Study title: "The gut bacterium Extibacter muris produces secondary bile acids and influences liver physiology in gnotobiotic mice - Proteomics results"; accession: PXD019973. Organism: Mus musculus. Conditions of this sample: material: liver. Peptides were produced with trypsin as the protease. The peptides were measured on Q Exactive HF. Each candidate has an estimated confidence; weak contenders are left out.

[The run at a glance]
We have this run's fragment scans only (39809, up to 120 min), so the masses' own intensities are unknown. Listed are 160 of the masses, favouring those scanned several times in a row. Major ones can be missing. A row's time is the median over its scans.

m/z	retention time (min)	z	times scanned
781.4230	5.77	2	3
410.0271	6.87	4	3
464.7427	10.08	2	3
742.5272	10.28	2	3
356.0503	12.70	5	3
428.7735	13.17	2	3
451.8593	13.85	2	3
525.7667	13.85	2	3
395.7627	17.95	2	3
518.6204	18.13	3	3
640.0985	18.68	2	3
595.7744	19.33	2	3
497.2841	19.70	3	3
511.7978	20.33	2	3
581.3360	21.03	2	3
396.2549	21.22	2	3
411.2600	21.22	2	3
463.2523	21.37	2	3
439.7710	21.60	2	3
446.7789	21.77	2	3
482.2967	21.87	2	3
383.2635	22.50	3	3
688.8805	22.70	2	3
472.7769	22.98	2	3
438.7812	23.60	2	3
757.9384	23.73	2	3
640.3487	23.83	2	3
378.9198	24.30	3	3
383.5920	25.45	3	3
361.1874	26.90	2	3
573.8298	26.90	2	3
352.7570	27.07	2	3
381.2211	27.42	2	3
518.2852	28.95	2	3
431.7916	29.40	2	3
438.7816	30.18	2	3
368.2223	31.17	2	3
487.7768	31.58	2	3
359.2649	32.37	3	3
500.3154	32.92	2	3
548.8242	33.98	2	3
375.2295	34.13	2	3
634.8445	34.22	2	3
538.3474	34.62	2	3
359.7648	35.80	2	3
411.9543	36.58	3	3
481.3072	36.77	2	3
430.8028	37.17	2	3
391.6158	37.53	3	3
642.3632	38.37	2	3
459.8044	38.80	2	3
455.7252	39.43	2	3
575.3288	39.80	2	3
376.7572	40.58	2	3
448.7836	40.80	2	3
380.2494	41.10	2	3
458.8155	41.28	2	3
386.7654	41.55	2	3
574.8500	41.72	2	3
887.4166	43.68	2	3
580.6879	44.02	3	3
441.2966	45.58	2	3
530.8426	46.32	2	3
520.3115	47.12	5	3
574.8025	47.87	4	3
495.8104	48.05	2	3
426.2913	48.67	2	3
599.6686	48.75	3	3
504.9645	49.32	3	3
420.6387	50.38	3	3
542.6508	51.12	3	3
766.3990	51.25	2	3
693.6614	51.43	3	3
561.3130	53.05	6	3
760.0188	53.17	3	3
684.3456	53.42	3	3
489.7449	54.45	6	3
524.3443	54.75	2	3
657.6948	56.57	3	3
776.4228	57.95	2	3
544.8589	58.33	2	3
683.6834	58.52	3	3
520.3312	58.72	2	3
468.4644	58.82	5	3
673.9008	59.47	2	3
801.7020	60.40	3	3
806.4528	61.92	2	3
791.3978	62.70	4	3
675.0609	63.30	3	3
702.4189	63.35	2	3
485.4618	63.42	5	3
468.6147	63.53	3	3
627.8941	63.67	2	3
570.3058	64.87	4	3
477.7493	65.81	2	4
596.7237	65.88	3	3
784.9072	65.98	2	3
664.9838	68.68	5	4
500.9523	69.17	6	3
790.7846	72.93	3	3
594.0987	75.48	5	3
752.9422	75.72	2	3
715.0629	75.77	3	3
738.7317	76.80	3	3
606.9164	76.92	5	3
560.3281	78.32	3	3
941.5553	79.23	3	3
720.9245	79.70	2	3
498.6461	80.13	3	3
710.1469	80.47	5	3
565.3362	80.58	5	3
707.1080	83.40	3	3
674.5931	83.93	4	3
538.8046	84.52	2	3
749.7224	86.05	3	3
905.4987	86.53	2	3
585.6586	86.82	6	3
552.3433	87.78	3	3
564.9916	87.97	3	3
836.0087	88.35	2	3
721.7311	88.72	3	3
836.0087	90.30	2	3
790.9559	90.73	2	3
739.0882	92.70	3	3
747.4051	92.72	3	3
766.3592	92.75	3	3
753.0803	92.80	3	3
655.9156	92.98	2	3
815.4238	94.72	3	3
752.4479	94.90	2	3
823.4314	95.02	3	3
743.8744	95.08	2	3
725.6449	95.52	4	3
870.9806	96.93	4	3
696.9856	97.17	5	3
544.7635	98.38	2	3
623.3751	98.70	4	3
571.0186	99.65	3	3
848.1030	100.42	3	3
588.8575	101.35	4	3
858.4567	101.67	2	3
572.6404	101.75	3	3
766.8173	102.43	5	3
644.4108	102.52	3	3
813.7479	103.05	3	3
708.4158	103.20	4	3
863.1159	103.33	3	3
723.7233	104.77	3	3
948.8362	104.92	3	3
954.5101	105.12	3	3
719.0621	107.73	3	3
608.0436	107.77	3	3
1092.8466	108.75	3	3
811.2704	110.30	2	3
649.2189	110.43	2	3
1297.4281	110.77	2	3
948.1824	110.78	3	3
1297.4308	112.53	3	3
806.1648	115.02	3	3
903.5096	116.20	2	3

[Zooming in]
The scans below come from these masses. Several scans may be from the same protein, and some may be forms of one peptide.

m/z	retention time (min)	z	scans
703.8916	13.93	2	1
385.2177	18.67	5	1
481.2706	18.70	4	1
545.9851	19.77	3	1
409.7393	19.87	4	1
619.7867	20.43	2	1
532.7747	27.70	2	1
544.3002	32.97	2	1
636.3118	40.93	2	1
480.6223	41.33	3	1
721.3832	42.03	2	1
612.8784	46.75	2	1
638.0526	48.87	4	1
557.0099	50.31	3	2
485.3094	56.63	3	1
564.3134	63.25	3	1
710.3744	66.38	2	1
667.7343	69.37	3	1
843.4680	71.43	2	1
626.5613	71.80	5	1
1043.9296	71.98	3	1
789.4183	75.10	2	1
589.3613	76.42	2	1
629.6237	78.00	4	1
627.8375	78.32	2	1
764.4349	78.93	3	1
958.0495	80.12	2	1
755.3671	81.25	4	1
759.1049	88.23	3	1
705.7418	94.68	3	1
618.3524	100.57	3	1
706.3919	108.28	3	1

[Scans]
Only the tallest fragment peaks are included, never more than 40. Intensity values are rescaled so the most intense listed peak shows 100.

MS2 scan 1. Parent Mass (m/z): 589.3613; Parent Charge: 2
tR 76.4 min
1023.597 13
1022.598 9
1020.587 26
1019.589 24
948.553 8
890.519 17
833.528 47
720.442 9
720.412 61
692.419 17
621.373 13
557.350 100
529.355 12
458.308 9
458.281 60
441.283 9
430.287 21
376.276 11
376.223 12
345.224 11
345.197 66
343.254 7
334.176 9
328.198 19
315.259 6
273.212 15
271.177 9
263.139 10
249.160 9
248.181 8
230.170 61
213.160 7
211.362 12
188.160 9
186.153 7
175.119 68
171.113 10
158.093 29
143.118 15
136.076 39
Interpreted peaks: 136.076 [imm Y], 143.118 [int. IG-CO], 158.093 [y1-NH3], 171.113 [int. IG], 175.119 [y1], 213.160 [int. IV], 230.170 [cleaved tag], 263.139 [int. VY], 271.177 [y2-NH3], 328.198 [y3-NH3], 334.176 [int. YIG], 345.197 [b1], 345.224 [y3], 376.223 [int. IVY], 430.287 [a2], 441.283 [y4-NH3], 458.281 [b2], 458.308 [y4], 529.355 [a3], 557.350 [b3], 621.373 [y5], 692.419 [a4], 720.412 [b4], 720.442 [y6], 833.528 [y7], 890.519 [b6]
Top candidate: (tmt)-DIVYIGLR, high

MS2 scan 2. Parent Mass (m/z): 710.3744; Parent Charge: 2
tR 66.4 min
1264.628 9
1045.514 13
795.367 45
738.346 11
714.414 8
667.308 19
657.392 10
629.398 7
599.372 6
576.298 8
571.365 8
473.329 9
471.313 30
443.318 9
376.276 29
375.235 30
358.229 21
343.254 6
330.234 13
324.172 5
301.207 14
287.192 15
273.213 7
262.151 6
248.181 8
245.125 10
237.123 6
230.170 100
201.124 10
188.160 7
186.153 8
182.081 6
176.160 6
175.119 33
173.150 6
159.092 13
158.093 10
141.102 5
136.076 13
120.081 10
Interpreted peaks: 158.093 [y1-NH3], 159.092 [imm W], 175.119 [y1], 230.170 [cleaved tag], 245.125 [y2-NH3], 262.151 [y2], 287.192 [b1], 330.234 [a2], 358.229 [b2], 375.235 [y3], 443.318 [a3], 471.313 [b3], 629.398 [a4], 657.392 [b4], 714.414 [b5], 1045.514 [b8]
Top candidate: (tmt)-GALWGSEDISR, high

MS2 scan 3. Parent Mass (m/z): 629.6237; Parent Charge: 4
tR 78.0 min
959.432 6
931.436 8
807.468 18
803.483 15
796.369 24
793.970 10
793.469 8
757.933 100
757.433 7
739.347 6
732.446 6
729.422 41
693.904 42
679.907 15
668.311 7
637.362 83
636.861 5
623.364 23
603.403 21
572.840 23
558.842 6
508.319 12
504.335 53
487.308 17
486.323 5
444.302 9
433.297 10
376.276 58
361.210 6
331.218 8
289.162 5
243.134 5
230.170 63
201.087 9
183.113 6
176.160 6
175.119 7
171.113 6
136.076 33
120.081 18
Interpreted peaks: 171.113 [int. VA], 201.087 [int. AE], 230.170 [cleaved tag], 243.134 [int. EL], 376.276 [y1], 486.323 [y2-H2O], 487.308 [y2-NH3], 504.335 [y2], 508.319 [b6^2+], 572.840 [b7^2+], 603.403 [y3], 637.362 [b8^2+], 693.904 [b9^2+], 729.422 [b10^2+], 732.446 [y4], 757.933 [b11^2+], 803.483 [y5], 807.468 [b12^2+]
Top candidate: (tmt)-SVGK(tmt)ANEELAGVVAEVQK(tmt), high

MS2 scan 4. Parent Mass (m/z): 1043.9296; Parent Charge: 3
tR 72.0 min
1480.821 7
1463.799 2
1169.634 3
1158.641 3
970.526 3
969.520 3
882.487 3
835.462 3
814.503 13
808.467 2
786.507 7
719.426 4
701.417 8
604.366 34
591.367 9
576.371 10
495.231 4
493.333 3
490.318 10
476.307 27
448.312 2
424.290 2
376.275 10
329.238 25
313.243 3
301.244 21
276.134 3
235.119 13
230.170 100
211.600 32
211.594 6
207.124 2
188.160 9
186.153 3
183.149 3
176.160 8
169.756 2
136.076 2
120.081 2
Interpreted peaks: 120.081 [imm F], 136.076 [imm Y], 207.124 [int. PH-CO], 230.170 [cleaved tag], 235.119 [int. PH], 276.134 [int. FQ], 301.244 [a1], 329.238 [b1], 376.275 [y1], 448.312 [a2], 476.307 [b2], 490.318 [y2], 576.371 [a3], 591.367 [y3], 604.366 [b3], 701.417 [b4], 719.426 [y4], 786.507 [a5], 814.503 [b5], 835.462 [int. PHENK(tmt)], 882.487 [y5], 969.520 [y6], 970.526 [y6 M+1], 1169.634 [y8], 1463.799 [y11-NH3], 1480.821 [y11]
Top candidate: (tmt)-VFQPLPHENK(tmt)PLTLSSYQTNK(tmt) picked at isotope +1, fairly high

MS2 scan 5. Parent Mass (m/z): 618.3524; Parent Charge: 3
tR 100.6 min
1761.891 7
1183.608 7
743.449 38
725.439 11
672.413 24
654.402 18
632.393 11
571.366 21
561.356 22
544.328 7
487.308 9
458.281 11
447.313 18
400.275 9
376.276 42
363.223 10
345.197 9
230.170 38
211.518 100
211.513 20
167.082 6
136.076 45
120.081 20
Interpreted peaks: 136.076 [imm Y], 230.170 [cleaved tag], 345.197 [b1], 376.276 [y1], 447.313 [y2], 458.281 [b2], 544.328 [y3-NH3], 561.356 [y3], 571.366 [b3], 632.393 [y4], 654.402 [b4-H2O], 672.413 [b4], 725.439 [b5-H2O], 743.449 [b5]
Top candidate: (tmt)-DLLTAVESYANAK(tmt), high

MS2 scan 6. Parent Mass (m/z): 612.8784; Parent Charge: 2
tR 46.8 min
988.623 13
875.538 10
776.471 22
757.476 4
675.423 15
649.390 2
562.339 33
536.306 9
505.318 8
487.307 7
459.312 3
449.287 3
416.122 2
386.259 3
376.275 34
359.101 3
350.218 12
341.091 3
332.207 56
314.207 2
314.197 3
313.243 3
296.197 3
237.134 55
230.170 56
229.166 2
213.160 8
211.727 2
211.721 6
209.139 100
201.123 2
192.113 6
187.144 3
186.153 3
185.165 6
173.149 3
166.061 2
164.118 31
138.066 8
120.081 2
Interpreted peaks: 185.165 [int. VL-CO], 201.123 [int. VT], 209.139 [a2], 213.160 [int. VL], 230.170 [cleaved tag], 237.134 [b2], 296.197 [int. LVT-H2O], 314.207 [int. LVT], 350.218 [b3], 376.275 [y1], 449.287 [b4], 487.307 [y2-H2O], 505.318 [y2], 562.339 [y3], 675.423 [y4], 776.471 [y5], 875.538 [y6], 988.623 [y7]
Top candidate: HVLVTLGEK(tmt), high

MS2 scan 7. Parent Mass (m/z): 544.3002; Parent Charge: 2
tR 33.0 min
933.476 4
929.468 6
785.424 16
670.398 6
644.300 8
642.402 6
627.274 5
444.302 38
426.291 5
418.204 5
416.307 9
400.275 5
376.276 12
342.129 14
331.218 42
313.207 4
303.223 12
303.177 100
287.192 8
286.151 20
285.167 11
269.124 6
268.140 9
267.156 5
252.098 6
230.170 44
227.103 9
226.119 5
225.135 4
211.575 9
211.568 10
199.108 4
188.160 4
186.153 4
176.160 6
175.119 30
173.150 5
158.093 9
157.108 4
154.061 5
Interpreted peaks: 157.108 [y1-H2O], 158.093 [y1-NH3], 175.119 [y1], 199.108 [int. PE-CO], 227.103 [int. PE], 230.170 [cleaved tag], 285.167 [y2-H2O], 286.151 [y2-NH3], 303.177 [y2], 303.223 [a1], 331.218 [b1], 342.129 [int. PED], 416.307 [a2], 418.204 [y3], 426.291 [b2-H2O], 444.302 [b2], 627.274 [y5-NH3], 642.402 [a4], 644.300 [y5], 670.398 [b4], 785.424 [b5]
Top candidate: (tmt)-TLPEDQR, high

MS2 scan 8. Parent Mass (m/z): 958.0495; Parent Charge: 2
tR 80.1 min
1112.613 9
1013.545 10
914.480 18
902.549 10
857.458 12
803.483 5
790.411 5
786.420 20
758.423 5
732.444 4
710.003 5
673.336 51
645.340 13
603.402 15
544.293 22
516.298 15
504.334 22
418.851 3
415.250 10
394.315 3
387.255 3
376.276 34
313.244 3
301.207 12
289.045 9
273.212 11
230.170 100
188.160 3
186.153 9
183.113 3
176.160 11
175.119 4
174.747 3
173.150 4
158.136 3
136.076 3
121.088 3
Compared with scan 3, the neutral mass is about 600.38 Da lighter. Recurring here: scan 3's y1, y2, y3, y4 and y5.
Interpreted peaks: 230.170 [cleaved tag], 273.212 [a1], 301.207 [b1], 376.276 [y1], 387.255 [a2], 415.250 [b2], 504.334 [y2], 516.298 [a3], 544.293 [b3], 603.402 [y3], 645.340 [a4], 673.336 [b4], 732.444 [y4], 758.423 [a5], 786.420 [b5], 803.483 [y5], 857.458 [b6], 902.549 [y6], 914.480 [b7], 1013.545 [b8], 1112.613 [b9]
Top candidate: (tmt)-ANEELAGVVAEVQK(tmt), high

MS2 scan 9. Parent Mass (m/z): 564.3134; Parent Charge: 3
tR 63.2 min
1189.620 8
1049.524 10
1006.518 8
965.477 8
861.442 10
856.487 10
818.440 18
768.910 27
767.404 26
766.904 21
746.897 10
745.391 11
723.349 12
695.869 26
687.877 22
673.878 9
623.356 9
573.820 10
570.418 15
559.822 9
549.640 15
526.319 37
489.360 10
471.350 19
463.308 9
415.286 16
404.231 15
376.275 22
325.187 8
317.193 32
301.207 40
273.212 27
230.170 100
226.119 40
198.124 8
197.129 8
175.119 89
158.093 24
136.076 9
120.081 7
Interpreted peaks: 158.093 [y1-NH3], 175.119 [y1], 230.170 [cleaved tag], 273.212 [a1], 301.207 [b1], 317.193 [y3], 325.187 [int. PQV], 526.319 [b3], 695.869 [y13^2+], 861.442 [y8-NH3], 1049.524 [y10-NH3]
Top candidate: (tmt)-APQVSTPTLVEAAR + a sodium ion in place of a proton (+21.982 Da) (site open), low

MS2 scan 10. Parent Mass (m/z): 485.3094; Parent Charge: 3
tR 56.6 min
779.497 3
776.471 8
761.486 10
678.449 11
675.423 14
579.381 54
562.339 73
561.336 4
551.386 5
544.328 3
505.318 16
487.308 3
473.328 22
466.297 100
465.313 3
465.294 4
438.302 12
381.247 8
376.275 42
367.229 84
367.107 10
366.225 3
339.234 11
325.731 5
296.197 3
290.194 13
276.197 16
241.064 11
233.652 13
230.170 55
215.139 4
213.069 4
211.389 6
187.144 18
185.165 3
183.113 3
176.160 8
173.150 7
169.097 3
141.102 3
Against scan 6, the neutral mass is about 229.16 Da heavier. Shared peaks include that scan's y1, y2, y3, y4 and y5. Shifted by that mass: that scan's b2 to 466.297, b3 to 579.381, b4 to 678.449.
Interpreted peaks: 187.144 [int. TL-CO], 215.139 [int. TL], 230.170 [cleaved tag], 233.652 [b2^2+], 290.194 [b3^2+], 339.234 [a1], 367.229 [b1], 376.275 [y1], 381.247 [b5-H2O^2+], 438.302 [a2], 466.297 [b2], 487.308 [y2-H2O], 505.318 [y2], 544.328 [y3-H2O], 551.386 [a3], 562.339 [y3], 579.381 [b3], 675.423 [y4], 678.449 [b4], 761.486 [b5-H2O], 776.471 [y5], 779.497 [b5]
Top candidate: (tmt)-HVLVTLGEK(tmt), high

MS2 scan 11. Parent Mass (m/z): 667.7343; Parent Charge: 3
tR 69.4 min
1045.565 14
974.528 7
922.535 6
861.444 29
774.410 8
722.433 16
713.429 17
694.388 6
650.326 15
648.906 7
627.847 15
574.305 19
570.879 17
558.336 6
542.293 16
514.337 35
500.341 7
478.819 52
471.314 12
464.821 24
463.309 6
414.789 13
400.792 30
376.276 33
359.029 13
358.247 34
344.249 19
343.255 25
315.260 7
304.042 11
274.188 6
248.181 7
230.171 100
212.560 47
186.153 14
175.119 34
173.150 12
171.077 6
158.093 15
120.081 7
Interpreted peaks: 158.093 [y1-NH3], 175.119 [y1], 230.171 [cleaved tag], 358.247 [b2^2+], 414.789 [b3^2+], 478.819 [b4^2+], 514.337 [b5^2+], 558.336 [y5], 570.879 [b6^2+], 648.906 [b8-H2O^2+], 713.429 [b9-H2O^2+], 722.433 [b9^2+], 774.410 [y7], 861.444 [y8], 974.528 [y9], 1045.565 [y10]
Top candidate: (tmt)-K(tmt)QLQALSSELAQAR, high

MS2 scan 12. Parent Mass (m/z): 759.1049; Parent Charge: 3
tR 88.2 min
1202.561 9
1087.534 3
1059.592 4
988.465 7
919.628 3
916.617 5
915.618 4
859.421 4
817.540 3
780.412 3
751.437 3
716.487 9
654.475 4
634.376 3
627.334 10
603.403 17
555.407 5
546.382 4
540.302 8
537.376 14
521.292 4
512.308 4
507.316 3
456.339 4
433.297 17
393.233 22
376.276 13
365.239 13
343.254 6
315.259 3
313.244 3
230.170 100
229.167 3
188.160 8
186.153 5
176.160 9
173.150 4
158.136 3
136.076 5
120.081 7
Interpreted peaks: 120.081 [imm F], 136.076 [imm Y], 230.170 [cleaved tag], 365.239 [a1], 376.276 [y1], 393.233 [b1], 433.297 [y2], 512.308 [a2], 537.376 [y6^2+], 540.302 [b2], 546.382 [y3], 603.403 [y4], 627.334 [b3], 716.487 [y5], 780.412 [b9^2+], 859.421 [b5], 988.465 [b6], 1087.534 [b7], 1202.561 [b8]
Top candidate: (tmt)-YFSMTEVDK(tmt)LGIGK(tmt), high

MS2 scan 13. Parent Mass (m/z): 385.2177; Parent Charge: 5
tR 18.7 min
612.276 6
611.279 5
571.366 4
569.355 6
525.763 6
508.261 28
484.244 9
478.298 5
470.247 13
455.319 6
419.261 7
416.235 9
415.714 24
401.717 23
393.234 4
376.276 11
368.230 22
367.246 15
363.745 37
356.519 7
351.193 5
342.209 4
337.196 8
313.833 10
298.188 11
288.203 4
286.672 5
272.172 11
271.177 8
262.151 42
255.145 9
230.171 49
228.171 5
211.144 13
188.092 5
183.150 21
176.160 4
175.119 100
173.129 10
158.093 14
Interpreted peaks: 158.093 [y1-NH3], 175.119 [y1], 230.171 [cleaved tag], 255.145 [y2-NH3], 272.172 [y2], 286.672 [b3^2+], 351.193 [b4^2+], 363.745 [y4^2+], 415.714 [b5^2+], 416.235 [b2], 419.261 [y5-NH3^2+], 455.319 [int. PK(tmt)], 478.298 [y6^2+], 484.244 [b6^2+], 525.763 [b7-H2O^2+]
Top candidate: (tmt)-ADREEHTQPK(tmt)PR, high

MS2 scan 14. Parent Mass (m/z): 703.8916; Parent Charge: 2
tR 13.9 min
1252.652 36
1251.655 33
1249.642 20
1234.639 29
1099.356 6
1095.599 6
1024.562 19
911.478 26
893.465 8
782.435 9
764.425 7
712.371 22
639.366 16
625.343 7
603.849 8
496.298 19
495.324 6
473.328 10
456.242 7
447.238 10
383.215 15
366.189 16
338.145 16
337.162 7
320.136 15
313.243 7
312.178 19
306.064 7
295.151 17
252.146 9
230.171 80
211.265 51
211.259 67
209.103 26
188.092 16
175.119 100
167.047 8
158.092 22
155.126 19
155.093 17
Interpreted peaks: 158.092 [y1-NH3], 175.119 [y1], 209.103 [int. AH], 230.171 [cleaved tag], 295.151 [y2-NH3], 312.178 [y2], 320.136 [b3-H2O], 338.145 [b3], 366.189 [y3-NH3], 383.215 [y3], 447.238 [b6-H2O^2+], 456.242 [b6^2+], 495.324 [int. HK(tmt)], 496.298 [y4], 603.849 [y8^2+], 625.343 [y5], 639.366 [y9^2+], 712.371 [y6], 764.425 [b5-H2O], 782.435 [b5], 893.465 [b6-H2O], 911.478 [b6], 1024.562 [b7], 1095.599 [b8]
Top candidate: EAHK(tmt)SEIAHR, high

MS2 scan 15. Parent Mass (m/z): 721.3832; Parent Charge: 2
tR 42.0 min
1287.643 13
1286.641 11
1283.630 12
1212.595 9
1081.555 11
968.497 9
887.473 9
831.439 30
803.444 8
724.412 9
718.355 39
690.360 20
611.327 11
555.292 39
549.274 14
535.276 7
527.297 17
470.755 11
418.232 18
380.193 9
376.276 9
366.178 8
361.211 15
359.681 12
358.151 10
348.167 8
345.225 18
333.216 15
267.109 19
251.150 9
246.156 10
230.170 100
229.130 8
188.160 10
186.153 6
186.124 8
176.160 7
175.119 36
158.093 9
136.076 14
Interpreted peaks: 136.076 [imm Y], 158.093 [y1-NH3], 175.119 [y1], 229.130 [y2-NH3], 230.170 [cleaved tag], 246.156 [y2], 251.150 [int. LH], 267.109 [int. HE], 333.216 [a1], 345.225 [y3], 348.167 [int. HEV-H2O], 358.151 [int. GHY], 361.211 [b1], 366.178 [int. HEV], 380.193 [int. LHE], 418.232 [b2], 527.297 [a3], 549.274 [b7^2+], 555.292 [b3], 611.327 [y5], 690.360 [a4], 718.355 [b4], 724.412 [y6], 803.444 [a5], 831.439 [b5], 887.473 [y7], 968.497 [b6], 1081.555 [y9]
Top candidate: (tmt)-MGHYLHEVAR, high

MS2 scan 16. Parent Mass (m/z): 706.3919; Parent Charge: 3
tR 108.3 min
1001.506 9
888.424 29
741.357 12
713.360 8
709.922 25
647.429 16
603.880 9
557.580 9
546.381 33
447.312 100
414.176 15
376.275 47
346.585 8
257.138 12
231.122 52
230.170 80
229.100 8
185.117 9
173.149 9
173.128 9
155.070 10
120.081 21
Interpreted peaks: 120.081 [imm F], 229.100 [int. PM], 230.170 [cleaved tag], 376.275 [y1], 414.176 [int. FEH], 447.312 [y2], 546.381 [y3], 647.429 [y4], 713.360 [a6], 741.357 [b6], 888.424 [b7], 1001.506 [b8]
Top candidate: VLDFEHFLPMLQTVAK(tmt), fairly high

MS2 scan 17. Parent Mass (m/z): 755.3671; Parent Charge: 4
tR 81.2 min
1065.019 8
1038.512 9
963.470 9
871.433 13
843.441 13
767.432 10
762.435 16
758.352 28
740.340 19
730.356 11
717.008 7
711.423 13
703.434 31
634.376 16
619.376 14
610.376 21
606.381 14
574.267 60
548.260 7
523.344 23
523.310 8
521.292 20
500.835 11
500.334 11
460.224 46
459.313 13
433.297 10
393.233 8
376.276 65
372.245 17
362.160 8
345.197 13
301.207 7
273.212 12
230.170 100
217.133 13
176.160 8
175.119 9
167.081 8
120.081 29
Interpreted peaks: 120.081 [imm F], 230.170 [cleaved tag], 345.197 [b1], 376.276 [y1], 460.224 [b2], 523.344 [y2], 574.267 [b3], 610.376 [y3], 711.423 [y4], 730.356 [a5], 740.340 [b5-H2O], 758.352 [b5], 843.441 [a6], 871.433 [b6]
Top candidate: (tmt)-DDNPSLPPFERPEAEAMC(cam)TSFK(tmt) with a sodium ion in place of a proton (+21.982 Da); the site is not settled, low

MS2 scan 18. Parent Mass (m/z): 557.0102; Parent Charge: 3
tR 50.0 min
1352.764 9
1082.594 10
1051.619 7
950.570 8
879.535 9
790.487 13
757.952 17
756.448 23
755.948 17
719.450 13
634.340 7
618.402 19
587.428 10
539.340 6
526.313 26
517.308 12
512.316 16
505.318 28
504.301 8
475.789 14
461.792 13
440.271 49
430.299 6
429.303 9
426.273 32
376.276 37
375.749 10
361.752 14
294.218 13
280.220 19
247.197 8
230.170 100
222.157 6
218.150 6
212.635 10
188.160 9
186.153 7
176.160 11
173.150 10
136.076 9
Interpreted peaks: 136.076 [imm Y], 230.170 [cleaved tag], 294.218 [b1^2+], 375.749 [b2^2+], 376.276 [y1], 440.271 [b3^2+], 475.789 [b4^2+], 505.318 [y2], 517.308 [b5-H2O^2+], 526.313 [b5^2+], 587.428 [b1], 618.402 [y3], 719.450 [y4], 790.487 [y5], 879.535 [b3], 950.570 [b4], 1051.619 [b5], 1082.594 [y7]
Top candidate: (tmt)-K(tmt)YEATLEK(tmt), high

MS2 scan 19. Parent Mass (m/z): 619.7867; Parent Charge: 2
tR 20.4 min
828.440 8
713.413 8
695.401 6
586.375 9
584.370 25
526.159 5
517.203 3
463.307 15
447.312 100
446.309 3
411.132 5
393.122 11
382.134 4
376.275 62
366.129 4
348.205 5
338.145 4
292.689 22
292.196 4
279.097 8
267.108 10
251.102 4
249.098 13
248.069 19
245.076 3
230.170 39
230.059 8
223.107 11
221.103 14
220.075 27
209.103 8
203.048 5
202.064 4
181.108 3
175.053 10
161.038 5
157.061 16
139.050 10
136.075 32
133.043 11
Interpreted peaks: 133.043 [a1], 136.075 [imm Y], 181.108 [int. HA-CO], 209.103 [int. HA], 220.075 [a2], 223.107 [int. SY-CO], 230.059 [b2-H2O], 230.170 [cleaved tag], 245.076 [int. DE], 248.069 [b2], 249.098 [int. EH-H2O], 251.102 [int. SY], 267.108 [int. EH], 279.097 [int. YD], 338.145 [int. EHA], 348.205 [y4-H2O^2+], 366.129 [int. SYD], 376.275 [y1], 382.134 [int. DEH], 393.122 [b3-H2O], 411.132 [b3], 447.312 [y2], 526.159 [b4], 584.370 [y3], 695.401 [y4-H2O], 713.413 [y4], 828.440 [y5]
Top candidate: C(cam)SYDEHAK(tmt), high

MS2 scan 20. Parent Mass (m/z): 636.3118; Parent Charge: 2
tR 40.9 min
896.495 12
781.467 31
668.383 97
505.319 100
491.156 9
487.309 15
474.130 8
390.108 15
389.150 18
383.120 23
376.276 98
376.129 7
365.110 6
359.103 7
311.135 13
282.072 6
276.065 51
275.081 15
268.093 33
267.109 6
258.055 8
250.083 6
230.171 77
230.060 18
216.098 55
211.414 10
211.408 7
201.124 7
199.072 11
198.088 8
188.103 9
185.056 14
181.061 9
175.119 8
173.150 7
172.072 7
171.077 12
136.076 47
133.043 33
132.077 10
Interpreted peaks: 133.043 [imm C(cam)], 136.076 [imm Y], 188.103 [a2], 198.088 [b2-H2O], 199.072 [b2-NH3], 216.098 [b2], 230.171 [cleaved tag], 275.081 [int. NC(cam)], 276.065 [int. C(cam)D], 359.103 [b3-NH3], 376.129 [b3], 376.276 [y1], 389.150 [int. C(cam)DL], 390.108 [int. NC(cam)D], 474.130 [b4-NH3], 487.309 [y2-H2O], 491.156 [b4], 505.319 [y2], 668.383 [y3], 781.467 [y4], 896.495 [y5]
Top candidate: TNC(cam)DLYEK(tmt), high

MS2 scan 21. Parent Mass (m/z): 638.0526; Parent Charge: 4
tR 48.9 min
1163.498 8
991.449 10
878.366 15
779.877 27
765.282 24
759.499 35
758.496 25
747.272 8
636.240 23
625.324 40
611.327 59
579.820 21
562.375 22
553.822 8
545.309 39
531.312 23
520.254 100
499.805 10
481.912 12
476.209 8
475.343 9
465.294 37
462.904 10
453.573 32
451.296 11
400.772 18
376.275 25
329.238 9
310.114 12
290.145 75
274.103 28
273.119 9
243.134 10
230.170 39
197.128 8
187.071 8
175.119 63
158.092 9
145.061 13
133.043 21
Interpreted peaks: 133.043 [imm C(cam)], 158.092 [y1-NH3], 175.119 [y1], 187.071 [int. AD], 230.170 [cleaved tag], 243.134 [int. LE], 273.119 [y2-NH3], 290.145 [y2], 310.114 [y5-NH3^2+], 329.238 [b1], 400.772 [b3^2+], 462.904 [b7^3+], 465.294 [b4^2+], 476.209 [y4], 481.912 [b8^3+], 520.254 [b9^3+], 545.309 [b5^2+], 625.324 [b6^2+], 636.240 [y5], 747.272 [y6-H2O], 765.282 [y6], 779.877 [b9^2+], 878.366 [y7], 991.449 [y8], 1163.498 [y10]
Top candidate: (tmt)-VNK(tmt)EC(cam)C(cam)HGDLLEC(cam)ADDR, high

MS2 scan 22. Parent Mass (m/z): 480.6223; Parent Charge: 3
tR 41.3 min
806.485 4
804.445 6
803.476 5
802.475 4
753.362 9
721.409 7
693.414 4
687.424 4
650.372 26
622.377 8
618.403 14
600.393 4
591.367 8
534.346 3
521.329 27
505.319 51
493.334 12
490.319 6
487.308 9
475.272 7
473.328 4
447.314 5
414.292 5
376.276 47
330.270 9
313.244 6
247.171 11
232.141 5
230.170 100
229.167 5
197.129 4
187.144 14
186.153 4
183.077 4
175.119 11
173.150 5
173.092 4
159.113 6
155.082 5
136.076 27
Compared with scan 18, this peptide measures about 229.16 Da lighter. The peaks in common include that scan's y1, y2 and y3. Moved by the same mass: that scan's b3 to 650.372, b4 to 721.409.
Interpreted peaks: 136.076 [imm Y], 155.082 [int. AT-H2O], 173.092 [int. AT], 230.170 [cleaved tag], 330.270 [a1], 376.276 [y1], 487.308 [y2-H2O], 493.334 [a2], 505.319 [y2], 521.329 [b2], 600.393 [y3-H2O], 618.403 [y3], 622.377 [a3], 650.372 [b3], 693.414 [a4], 721.409 [b4], 804.445 [b5-H2O]
Top candidate: K(tmt)YEATLEK(tmt), fairly high

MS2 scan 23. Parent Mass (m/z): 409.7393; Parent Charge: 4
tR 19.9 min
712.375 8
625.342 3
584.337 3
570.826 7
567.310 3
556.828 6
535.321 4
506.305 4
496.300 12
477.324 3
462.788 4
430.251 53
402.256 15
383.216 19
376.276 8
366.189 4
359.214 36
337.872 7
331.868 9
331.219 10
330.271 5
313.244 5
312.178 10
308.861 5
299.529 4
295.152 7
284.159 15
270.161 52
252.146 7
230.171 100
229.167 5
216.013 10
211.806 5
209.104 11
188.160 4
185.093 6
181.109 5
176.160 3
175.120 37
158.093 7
Relative to scan 14, this peptide measures about 229.16 Da heavier. The peaks in common include that scan's y1, y2, y3, y4, y5 and y6. Moved by the same mass, divided by the ion's charge: scan 14's b3 to 567.310, b6^2+ to 570.826.
Interpreted peaks: 158.093 [y1-NH3], 175.120 [y1], 181.109 [int. AH-CO], 209.104 [int. AH], 230.171 [cleaved tag], 284.159 [b3^2+], 295.152 [y2-NH3], 308.861 [b4^3+], 312.178 [y2], 331.219 [a1], 337.872 [b5^3+], 359.214 [b1], 366.189 [y3-NH3], 383.216 [y3], 402.256 [a2], 430.251 [b2], 462.788 [b4^2+], 496.300 [y4], 506.305 [b5^2+], 535.321 [y7^2+], 567.310 [b3], 570.826 [b6^2+], 625.342 [y5], 712.375 [y6]
Top candidate: (tmt)-EAHK(tmt)SEIAHR, high

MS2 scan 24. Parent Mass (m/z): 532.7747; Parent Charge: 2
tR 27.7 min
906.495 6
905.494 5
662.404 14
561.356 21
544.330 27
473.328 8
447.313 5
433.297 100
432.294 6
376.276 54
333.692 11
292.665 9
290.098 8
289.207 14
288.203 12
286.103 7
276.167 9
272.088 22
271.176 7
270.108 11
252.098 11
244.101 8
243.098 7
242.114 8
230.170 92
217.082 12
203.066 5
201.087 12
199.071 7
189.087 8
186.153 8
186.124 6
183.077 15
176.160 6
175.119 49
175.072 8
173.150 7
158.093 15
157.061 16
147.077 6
Interpreted peaks: 183.077 [b2-H2O], 201.087 [b2], 230.170 [cleaved tag], 270.108 [b3-H2O], 272.088 [int. SSD-H2O], 290.098 [int. SSD], 376.276 [y1], 433.297 [y2], 544.330 [y3-NH3], 561.356 [y3], 662.404 [y4]
Top candidate: (ac)-ASSDTQGK(tmt), high

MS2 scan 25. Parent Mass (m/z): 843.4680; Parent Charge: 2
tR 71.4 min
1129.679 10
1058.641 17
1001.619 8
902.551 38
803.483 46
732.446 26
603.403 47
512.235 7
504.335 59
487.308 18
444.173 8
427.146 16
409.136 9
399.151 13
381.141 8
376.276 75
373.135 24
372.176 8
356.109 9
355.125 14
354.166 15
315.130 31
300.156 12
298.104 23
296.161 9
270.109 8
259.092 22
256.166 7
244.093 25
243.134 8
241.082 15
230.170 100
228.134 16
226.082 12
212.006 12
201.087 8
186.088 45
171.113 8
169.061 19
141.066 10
Compared with scan 8, this peptide measures about 229.16 Da lighter. Shared peaks include scan 8's y1, y2, y3, y4, y5 and y6. Shifted by that mass: scan 8's b2 to 186.088, b3 to 315.130, b4 to 444.173.
Interpreted peaks: 169.061 [b2-NH3], 171.113 [int. VA], 186.088 [b2], 201.087 [int. AE], 226.082 [int. NE-H2O], 228.134 [int. VQ], 230.170 [cleaved tag], 241.082 [int. EE-H2O], 243.134 [int. EL], 244.093 [int. NE], 256.166 [int. GVV], 259.092 [int. EE], 298.104 [b3-NH3], 300.156 [int. VAE], 315.130 [b3], 354.166 [int. EEL-H2O], 355.125 [int. NEE-H2O], 372.176 [int. EEL], 373.135 [int. NEE], 376.276 [y1], 427.146 [b4-NH3], 444.173 [b4], 487.308 [y2-NH3], 504.335 [y2], 603.403 [y3], 732.446 [y4], 803.483 [y5], 902.551 [y6], 1001.619 [y7], 1058.641 [y8], 1129.679 [y9]
Top candidate: ANEELAGVVAEVQK(tmt), high

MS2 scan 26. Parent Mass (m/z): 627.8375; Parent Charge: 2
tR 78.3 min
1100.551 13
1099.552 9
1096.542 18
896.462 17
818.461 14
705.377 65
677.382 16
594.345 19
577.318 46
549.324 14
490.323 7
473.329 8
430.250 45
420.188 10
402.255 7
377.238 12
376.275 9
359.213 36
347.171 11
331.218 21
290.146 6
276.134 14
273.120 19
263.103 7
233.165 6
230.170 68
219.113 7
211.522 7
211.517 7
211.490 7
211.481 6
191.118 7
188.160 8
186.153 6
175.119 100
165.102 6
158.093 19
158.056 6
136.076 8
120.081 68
Interpreted peaks: 120.081 [imm F], 158.093 [y1-NH3], 175.119 [y1], 191.118 [int. AF-CO], 219.113 [int. AF], 230.170 [cleaved tag], 263.103 [int. FD], 273.120 [y2-NH3], 276.134 [int. FQ], 290.146 [y2], 331.218 [a1], 347.171 [int. AFQ], 359.213 [b1], 402.255 [a2], 420.188 [y3-NH3], 430.250 [b2], 549.324 [a3], 577.318 [b3], 677.382 [a4], 705.377 [b4], 818.461 [b5], 896.462 [y7]
Top candidate: (tmt)-EAFQLFDR, high

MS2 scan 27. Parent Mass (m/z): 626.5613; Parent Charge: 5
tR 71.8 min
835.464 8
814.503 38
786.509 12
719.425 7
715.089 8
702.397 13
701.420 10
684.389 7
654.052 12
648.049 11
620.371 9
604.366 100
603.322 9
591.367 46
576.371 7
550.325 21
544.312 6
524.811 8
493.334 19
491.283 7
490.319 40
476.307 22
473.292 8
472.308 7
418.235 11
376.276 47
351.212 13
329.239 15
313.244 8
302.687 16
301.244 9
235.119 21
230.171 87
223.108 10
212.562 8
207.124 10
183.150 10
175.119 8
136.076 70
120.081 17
Interpreted peaks: 120.081 [imm F], 136.076 [imm Y], 207.124 [int. PH-CO], 230.171 [cleaved tag], 235.119 [int. PH], 301.244 [a1], 329.239 [b1], 351.212 [y4-H2O^2+], 376.276 [y1], 472.308 [y2-H2O], 473.292 [y2-NH3], 476.307 [b2], 490.319 [y2], 524.811 [b7^2+], 550.325 [b10^3+], 576.371 [a3], 591.367 [y3], 604.366 [b3], 620.371 [b12^3+], 654.052 [b13^3+], 684.389 [b4-NH3], 701.420 [b4], 702.397 [y4-NH3], 719.425 [y4], 786.509 [a5], 814.503 [b5], 835.464 [int. PHENK(tmt)]
Top candidate: (tmt)-VFQPLPHENK(tmt)PLTLSSYQTNK(tmt), high

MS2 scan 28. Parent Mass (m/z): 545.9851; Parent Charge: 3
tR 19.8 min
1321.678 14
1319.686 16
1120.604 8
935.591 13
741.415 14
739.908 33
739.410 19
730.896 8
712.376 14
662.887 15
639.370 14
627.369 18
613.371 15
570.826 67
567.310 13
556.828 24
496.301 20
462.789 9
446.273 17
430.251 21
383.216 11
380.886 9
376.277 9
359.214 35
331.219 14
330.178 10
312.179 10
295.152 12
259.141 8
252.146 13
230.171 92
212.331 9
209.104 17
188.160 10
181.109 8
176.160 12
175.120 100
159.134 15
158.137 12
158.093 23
The same neutral mass as scan 23, at another charge and at about the same time. Shared peaks include that scan's b3, b4^2+, b6^2+, y1, y2, y3, y4 and y6.
Interpreted peaks: 158.093 [y1-NH3], 175.120 [y1], 181.109 [int. AH-CO], 209.104 [int. AH], 230.171 [cleaved tag], 295.152 [y2-NH3], 312.179 [y2], 331.219 [a1], 359.214 [b1], 383.216 [y3], 430.251 [b2], 462.789 [b4^2+], 496.301 [y4], 567.310 [b3], 570.826 [b6^2+], 627.369 [b7^2+], 639.370 [y9^2+], 662.887 [b8^2+], 712.376 [y6]
Top candidate: (tmt)-EAHK(tmt)SEIAHR, high

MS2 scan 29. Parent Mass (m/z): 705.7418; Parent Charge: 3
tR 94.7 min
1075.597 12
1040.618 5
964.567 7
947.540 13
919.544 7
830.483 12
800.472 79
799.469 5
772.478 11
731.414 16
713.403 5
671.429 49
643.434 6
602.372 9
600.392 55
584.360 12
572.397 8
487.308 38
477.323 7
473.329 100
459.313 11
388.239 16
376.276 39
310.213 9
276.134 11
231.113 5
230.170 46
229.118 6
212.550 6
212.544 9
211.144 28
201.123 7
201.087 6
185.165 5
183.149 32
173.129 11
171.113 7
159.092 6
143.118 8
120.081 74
Interpreted peaks: 120.081 [imm F], 173.129 [int. TV-CO], 183.149 [int. PL-CO], 201.087 [int. AE], 201.123 [int. TV], 211.144 [int. PL], 229.118 [int. VE], 230.170 [cleaved tag], 276.134 [int. FQ], 310.213 [int. PLV], 376.276 [y1], 388.239 [b2], 459.313 [a3], 473.329 [y2], 487.308 [b3], 572.397 [a4], 584.360 [y3-H2O], 600.392 [b4], 602.372 [y3], 643.434 [a5], 671.429 [b5], 713.403 [y4-H2O], 731.414 [y4], 772.478 [a6], 800.472 [b6], 830.483 [y5], 919.544 [a7], 947.540 [b7], 1040.618 [y7], 1075.597 [b8]
Top candidate: (tmt)-GTVLAEFQPLVEEPK(tmt), high

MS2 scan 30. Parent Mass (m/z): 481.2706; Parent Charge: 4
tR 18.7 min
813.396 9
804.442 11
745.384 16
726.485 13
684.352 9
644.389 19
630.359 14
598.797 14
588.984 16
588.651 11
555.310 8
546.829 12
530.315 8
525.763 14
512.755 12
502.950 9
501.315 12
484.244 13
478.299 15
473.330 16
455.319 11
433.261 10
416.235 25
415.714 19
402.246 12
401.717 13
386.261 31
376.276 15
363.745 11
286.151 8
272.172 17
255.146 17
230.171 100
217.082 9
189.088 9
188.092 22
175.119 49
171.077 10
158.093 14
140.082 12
The same neutral mass as scan 13, at another charge and at about the same time. Shared peaks include scan 13's b2, b5^2+, b6^2+, y1, y2, y4^2+ and y6^2+.
Interpreted peaks: 158.093 [y1-NH3], 175.119 [y1], 230.171 [cleaved tag], 255.146 [y2-NH3], 272.172 [y2], 286.151 [int. RE], 363.745 [y4^2+], 415.714 [b5^2+], 416.235 [b2], 455.319 [int. PK(tmt)], 478.299 [y6^2+], 484.244 [b6^2+], 502.950 [y10^3+], 525.763 [b7-H2O^2+], 546.829 [y7^2+], 555.310 [b3-NH3], 598.797 [b8^2+], 684.352 [b4-NH3], 726.485 [y4], 813.396 [b5-NH3]
Top candidate: (tmt)-ADREEHTQPK(tmt)PR, high

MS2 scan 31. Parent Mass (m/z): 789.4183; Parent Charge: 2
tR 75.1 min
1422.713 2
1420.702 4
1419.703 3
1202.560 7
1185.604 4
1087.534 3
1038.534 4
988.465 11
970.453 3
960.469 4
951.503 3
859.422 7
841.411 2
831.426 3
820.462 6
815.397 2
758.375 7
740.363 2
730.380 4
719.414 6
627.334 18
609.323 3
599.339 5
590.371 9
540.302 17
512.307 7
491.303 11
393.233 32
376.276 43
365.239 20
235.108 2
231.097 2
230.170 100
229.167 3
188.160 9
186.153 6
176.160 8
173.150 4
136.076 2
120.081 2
Against scan 12, the neutral mass is about 697.47 Da lighter. Shared peaks include scan 12's b1, b2, b3, b5, b6, b7, b8 and y1.
Interpreted peaks: 120.081 [imm F], 136.076 [imm Y], 230.170 [cleaved tag], 231.097 [int. TE], 235.108 [int. FS], 365.239 [a1], 376.276 [y1], 393.233 [b1], 491.303 [y2], 512.307 [a2], 540.302 [b2], 590.371 [y3], 599.339 [a3], 609.323 [b3-H2O], 627.334 [b3], 719.414 [y4], 730.380 [a4], 740.363 [b4-H2O], 758.375 [b4], 820.462 [y5], 831.426 [a5], 841.411 [b5-H2O], 859.422 [b5], 951.503 [y6], 960.469 [a6], 970.453 [b6-H2O], 988.465 [b6], 1038.534 [y7], 1087.534 [b7], 1185.604 [y8], 1202.560 [b8]
Top candidate: (tmt)-YFSMTEVDK(tmt), high

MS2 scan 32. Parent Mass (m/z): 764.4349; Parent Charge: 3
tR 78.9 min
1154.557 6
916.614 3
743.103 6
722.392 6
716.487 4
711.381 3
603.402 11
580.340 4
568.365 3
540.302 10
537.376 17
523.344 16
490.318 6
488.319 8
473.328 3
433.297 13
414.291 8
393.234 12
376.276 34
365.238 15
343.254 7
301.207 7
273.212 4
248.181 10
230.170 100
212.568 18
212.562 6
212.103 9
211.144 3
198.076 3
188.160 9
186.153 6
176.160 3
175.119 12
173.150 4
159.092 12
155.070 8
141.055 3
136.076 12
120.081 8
Relative to scan 12, this peptide measures about 15.99 Da heavier. Recurring here: that scan's b1, b2, y1, y2, y4, y5 and y6^2+.
Interpreted peaks: 120.081 [imm F], 136.076 [imm Y], 230.170 [cleaved tag], 365.238 [a1], 376.276 [y1], 393.234 [b1], 433.297 [y2], 537.376 [y6^2+], 540.302 [b2], 603.402 [y4], 716.487 [y5], 743.103 [precursor-CH4SO^3+], 1154.557 [b8-CH4SO]
Top candidate: (tmt)-YFSM(ox)TEVDK(tmt)LGIGK(tmt), high

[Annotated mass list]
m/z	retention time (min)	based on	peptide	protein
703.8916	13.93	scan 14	EAHK(tmt)SEIAHR	Alb
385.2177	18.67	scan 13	(tmt)-ADREEHTQPK(tmt)PR	Lima1
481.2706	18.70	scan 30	(tmt)-ADREEHTQPK(tmt)PR	Lima1
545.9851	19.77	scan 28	(tmt)-EAHK(tmt)SEIAHR	Alb
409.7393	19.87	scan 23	(tmt)-EAHK(tmt)SEIAHR	Alb
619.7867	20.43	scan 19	C(cam)SYDEHAK(tmt)	Alb
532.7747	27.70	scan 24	(ac)-ASSDTQGK(tmt)	Kmo
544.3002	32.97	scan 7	(tmt)-TLPEDQR	Alb
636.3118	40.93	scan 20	TNC(cam)DLYEK(tmt)	Alb
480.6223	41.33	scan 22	K(tmt)YEATLEK(tmt)	Alb
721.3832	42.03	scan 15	(tmt)-MGHYLHEVAR	Alb
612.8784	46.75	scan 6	HVLVTLGEK(tmt)	Myl6
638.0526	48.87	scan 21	(tmt)-VNK(tmt)EC(cam)C(cam)HGDLLEC(cam)ADDR	Alb
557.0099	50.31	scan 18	(tmt)-K(tmt)YEATLEK(tmt)	Alb
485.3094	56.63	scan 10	(tmt)-HVLVTLGEK(tmt)	Myl6
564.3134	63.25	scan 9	(tmt)-APQVSTPTLVEAAR with a sodium ion in place of a proton (+21.982 Da); the site is not settled (only a guess)	Alb, if the peptide is right
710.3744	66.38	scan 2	(tmt)-GALWGSEDISR	Aspdh
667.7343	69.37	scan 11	(tmt)-K(tmt)QLQALSSELAQAR	Rdx
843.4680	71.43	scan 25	ANEELAGVVAEVQK(tmt)	Arg1
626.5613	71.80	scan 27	(tmt)-VFQPLPHENK(tmt)PLTLSSYQTNK(tmt)	Cstb
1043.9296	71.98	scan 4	(tmt)-VFQPLPHENK(tmt)PLTLSSYQTNK(tmt) picked at isotope +1	Cstb
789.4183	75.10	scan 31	(tmt)-YFSMTEVDK(tmt)	Arg1
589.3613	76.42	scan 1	(tmt)-DIVYIGLR	Arg1
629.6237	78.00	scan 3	(tmt)-SVGK(tmt)ANEELAGVVAEVQK(tmt)	Arg1
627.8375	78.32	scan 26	(tmt)-EAFQLFDR	Myl6
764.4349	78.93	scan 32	(tmt)-YFSM(ox)TEVDK(tmt)LGIGK(tmt)	Arg1
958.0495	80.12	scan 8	(tmt)-ANEELAGVVAEVQK(tmt)	Arg1
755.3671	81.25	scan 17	(tmt)-DDNPSLPPFERPEAEAMC(cam)TSFK(tmt) plus a sodium ion in place of a proton (+21.982 Da), site not determined (only a guess)	Alb, if the peptide is right
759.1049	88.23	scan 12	(tmt)-YFSMTEVDK(tmt)LGIGK(tmt)	Arg1
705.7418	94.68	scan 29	(tmt)-GTVLAEFQPLVEEPK(tmt)	Alb
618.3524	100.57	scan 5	(tmt)-DLLTAVESYANAK(tmt)	Kmo
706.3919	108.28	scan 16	VLDFEHFLPMLQTVAK(tmt)	Myl6

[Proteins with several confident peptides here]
- Scans 1, 3, 8, 12, 25, 31 and 32: 5 peptides of Arginase-1 (Arg1, Q61176). These scans cover residues 72-89, 173-180 and 197-210 of its 323 residues.
- Scans 5 and 24: 2 peptides of Kynurenine 3-monooxygenase (Kmo, Q91WN4). These scans cover residues 2-9 and 117-129 of its 479 residues.
- Scans 6, 10, 16 and 26: 3 peptides of Myosin light polypeptide 6 (Myl6, Q60605). These scans cover residues 14-21, 64-79 and 111-119 of its 151 residues.
- Scans 7, 14, 15, 18, 19, 20, 21, 22, 23, 28 and 29: 8 peptides of Albumin (Alb, P07724). These scans cover residues 25-34, 58-65, 159-168, 265-281, 376-383, 395-409, 414-421 and 463-469 of its 608 residues. Scans 9 and 17 may belong here too.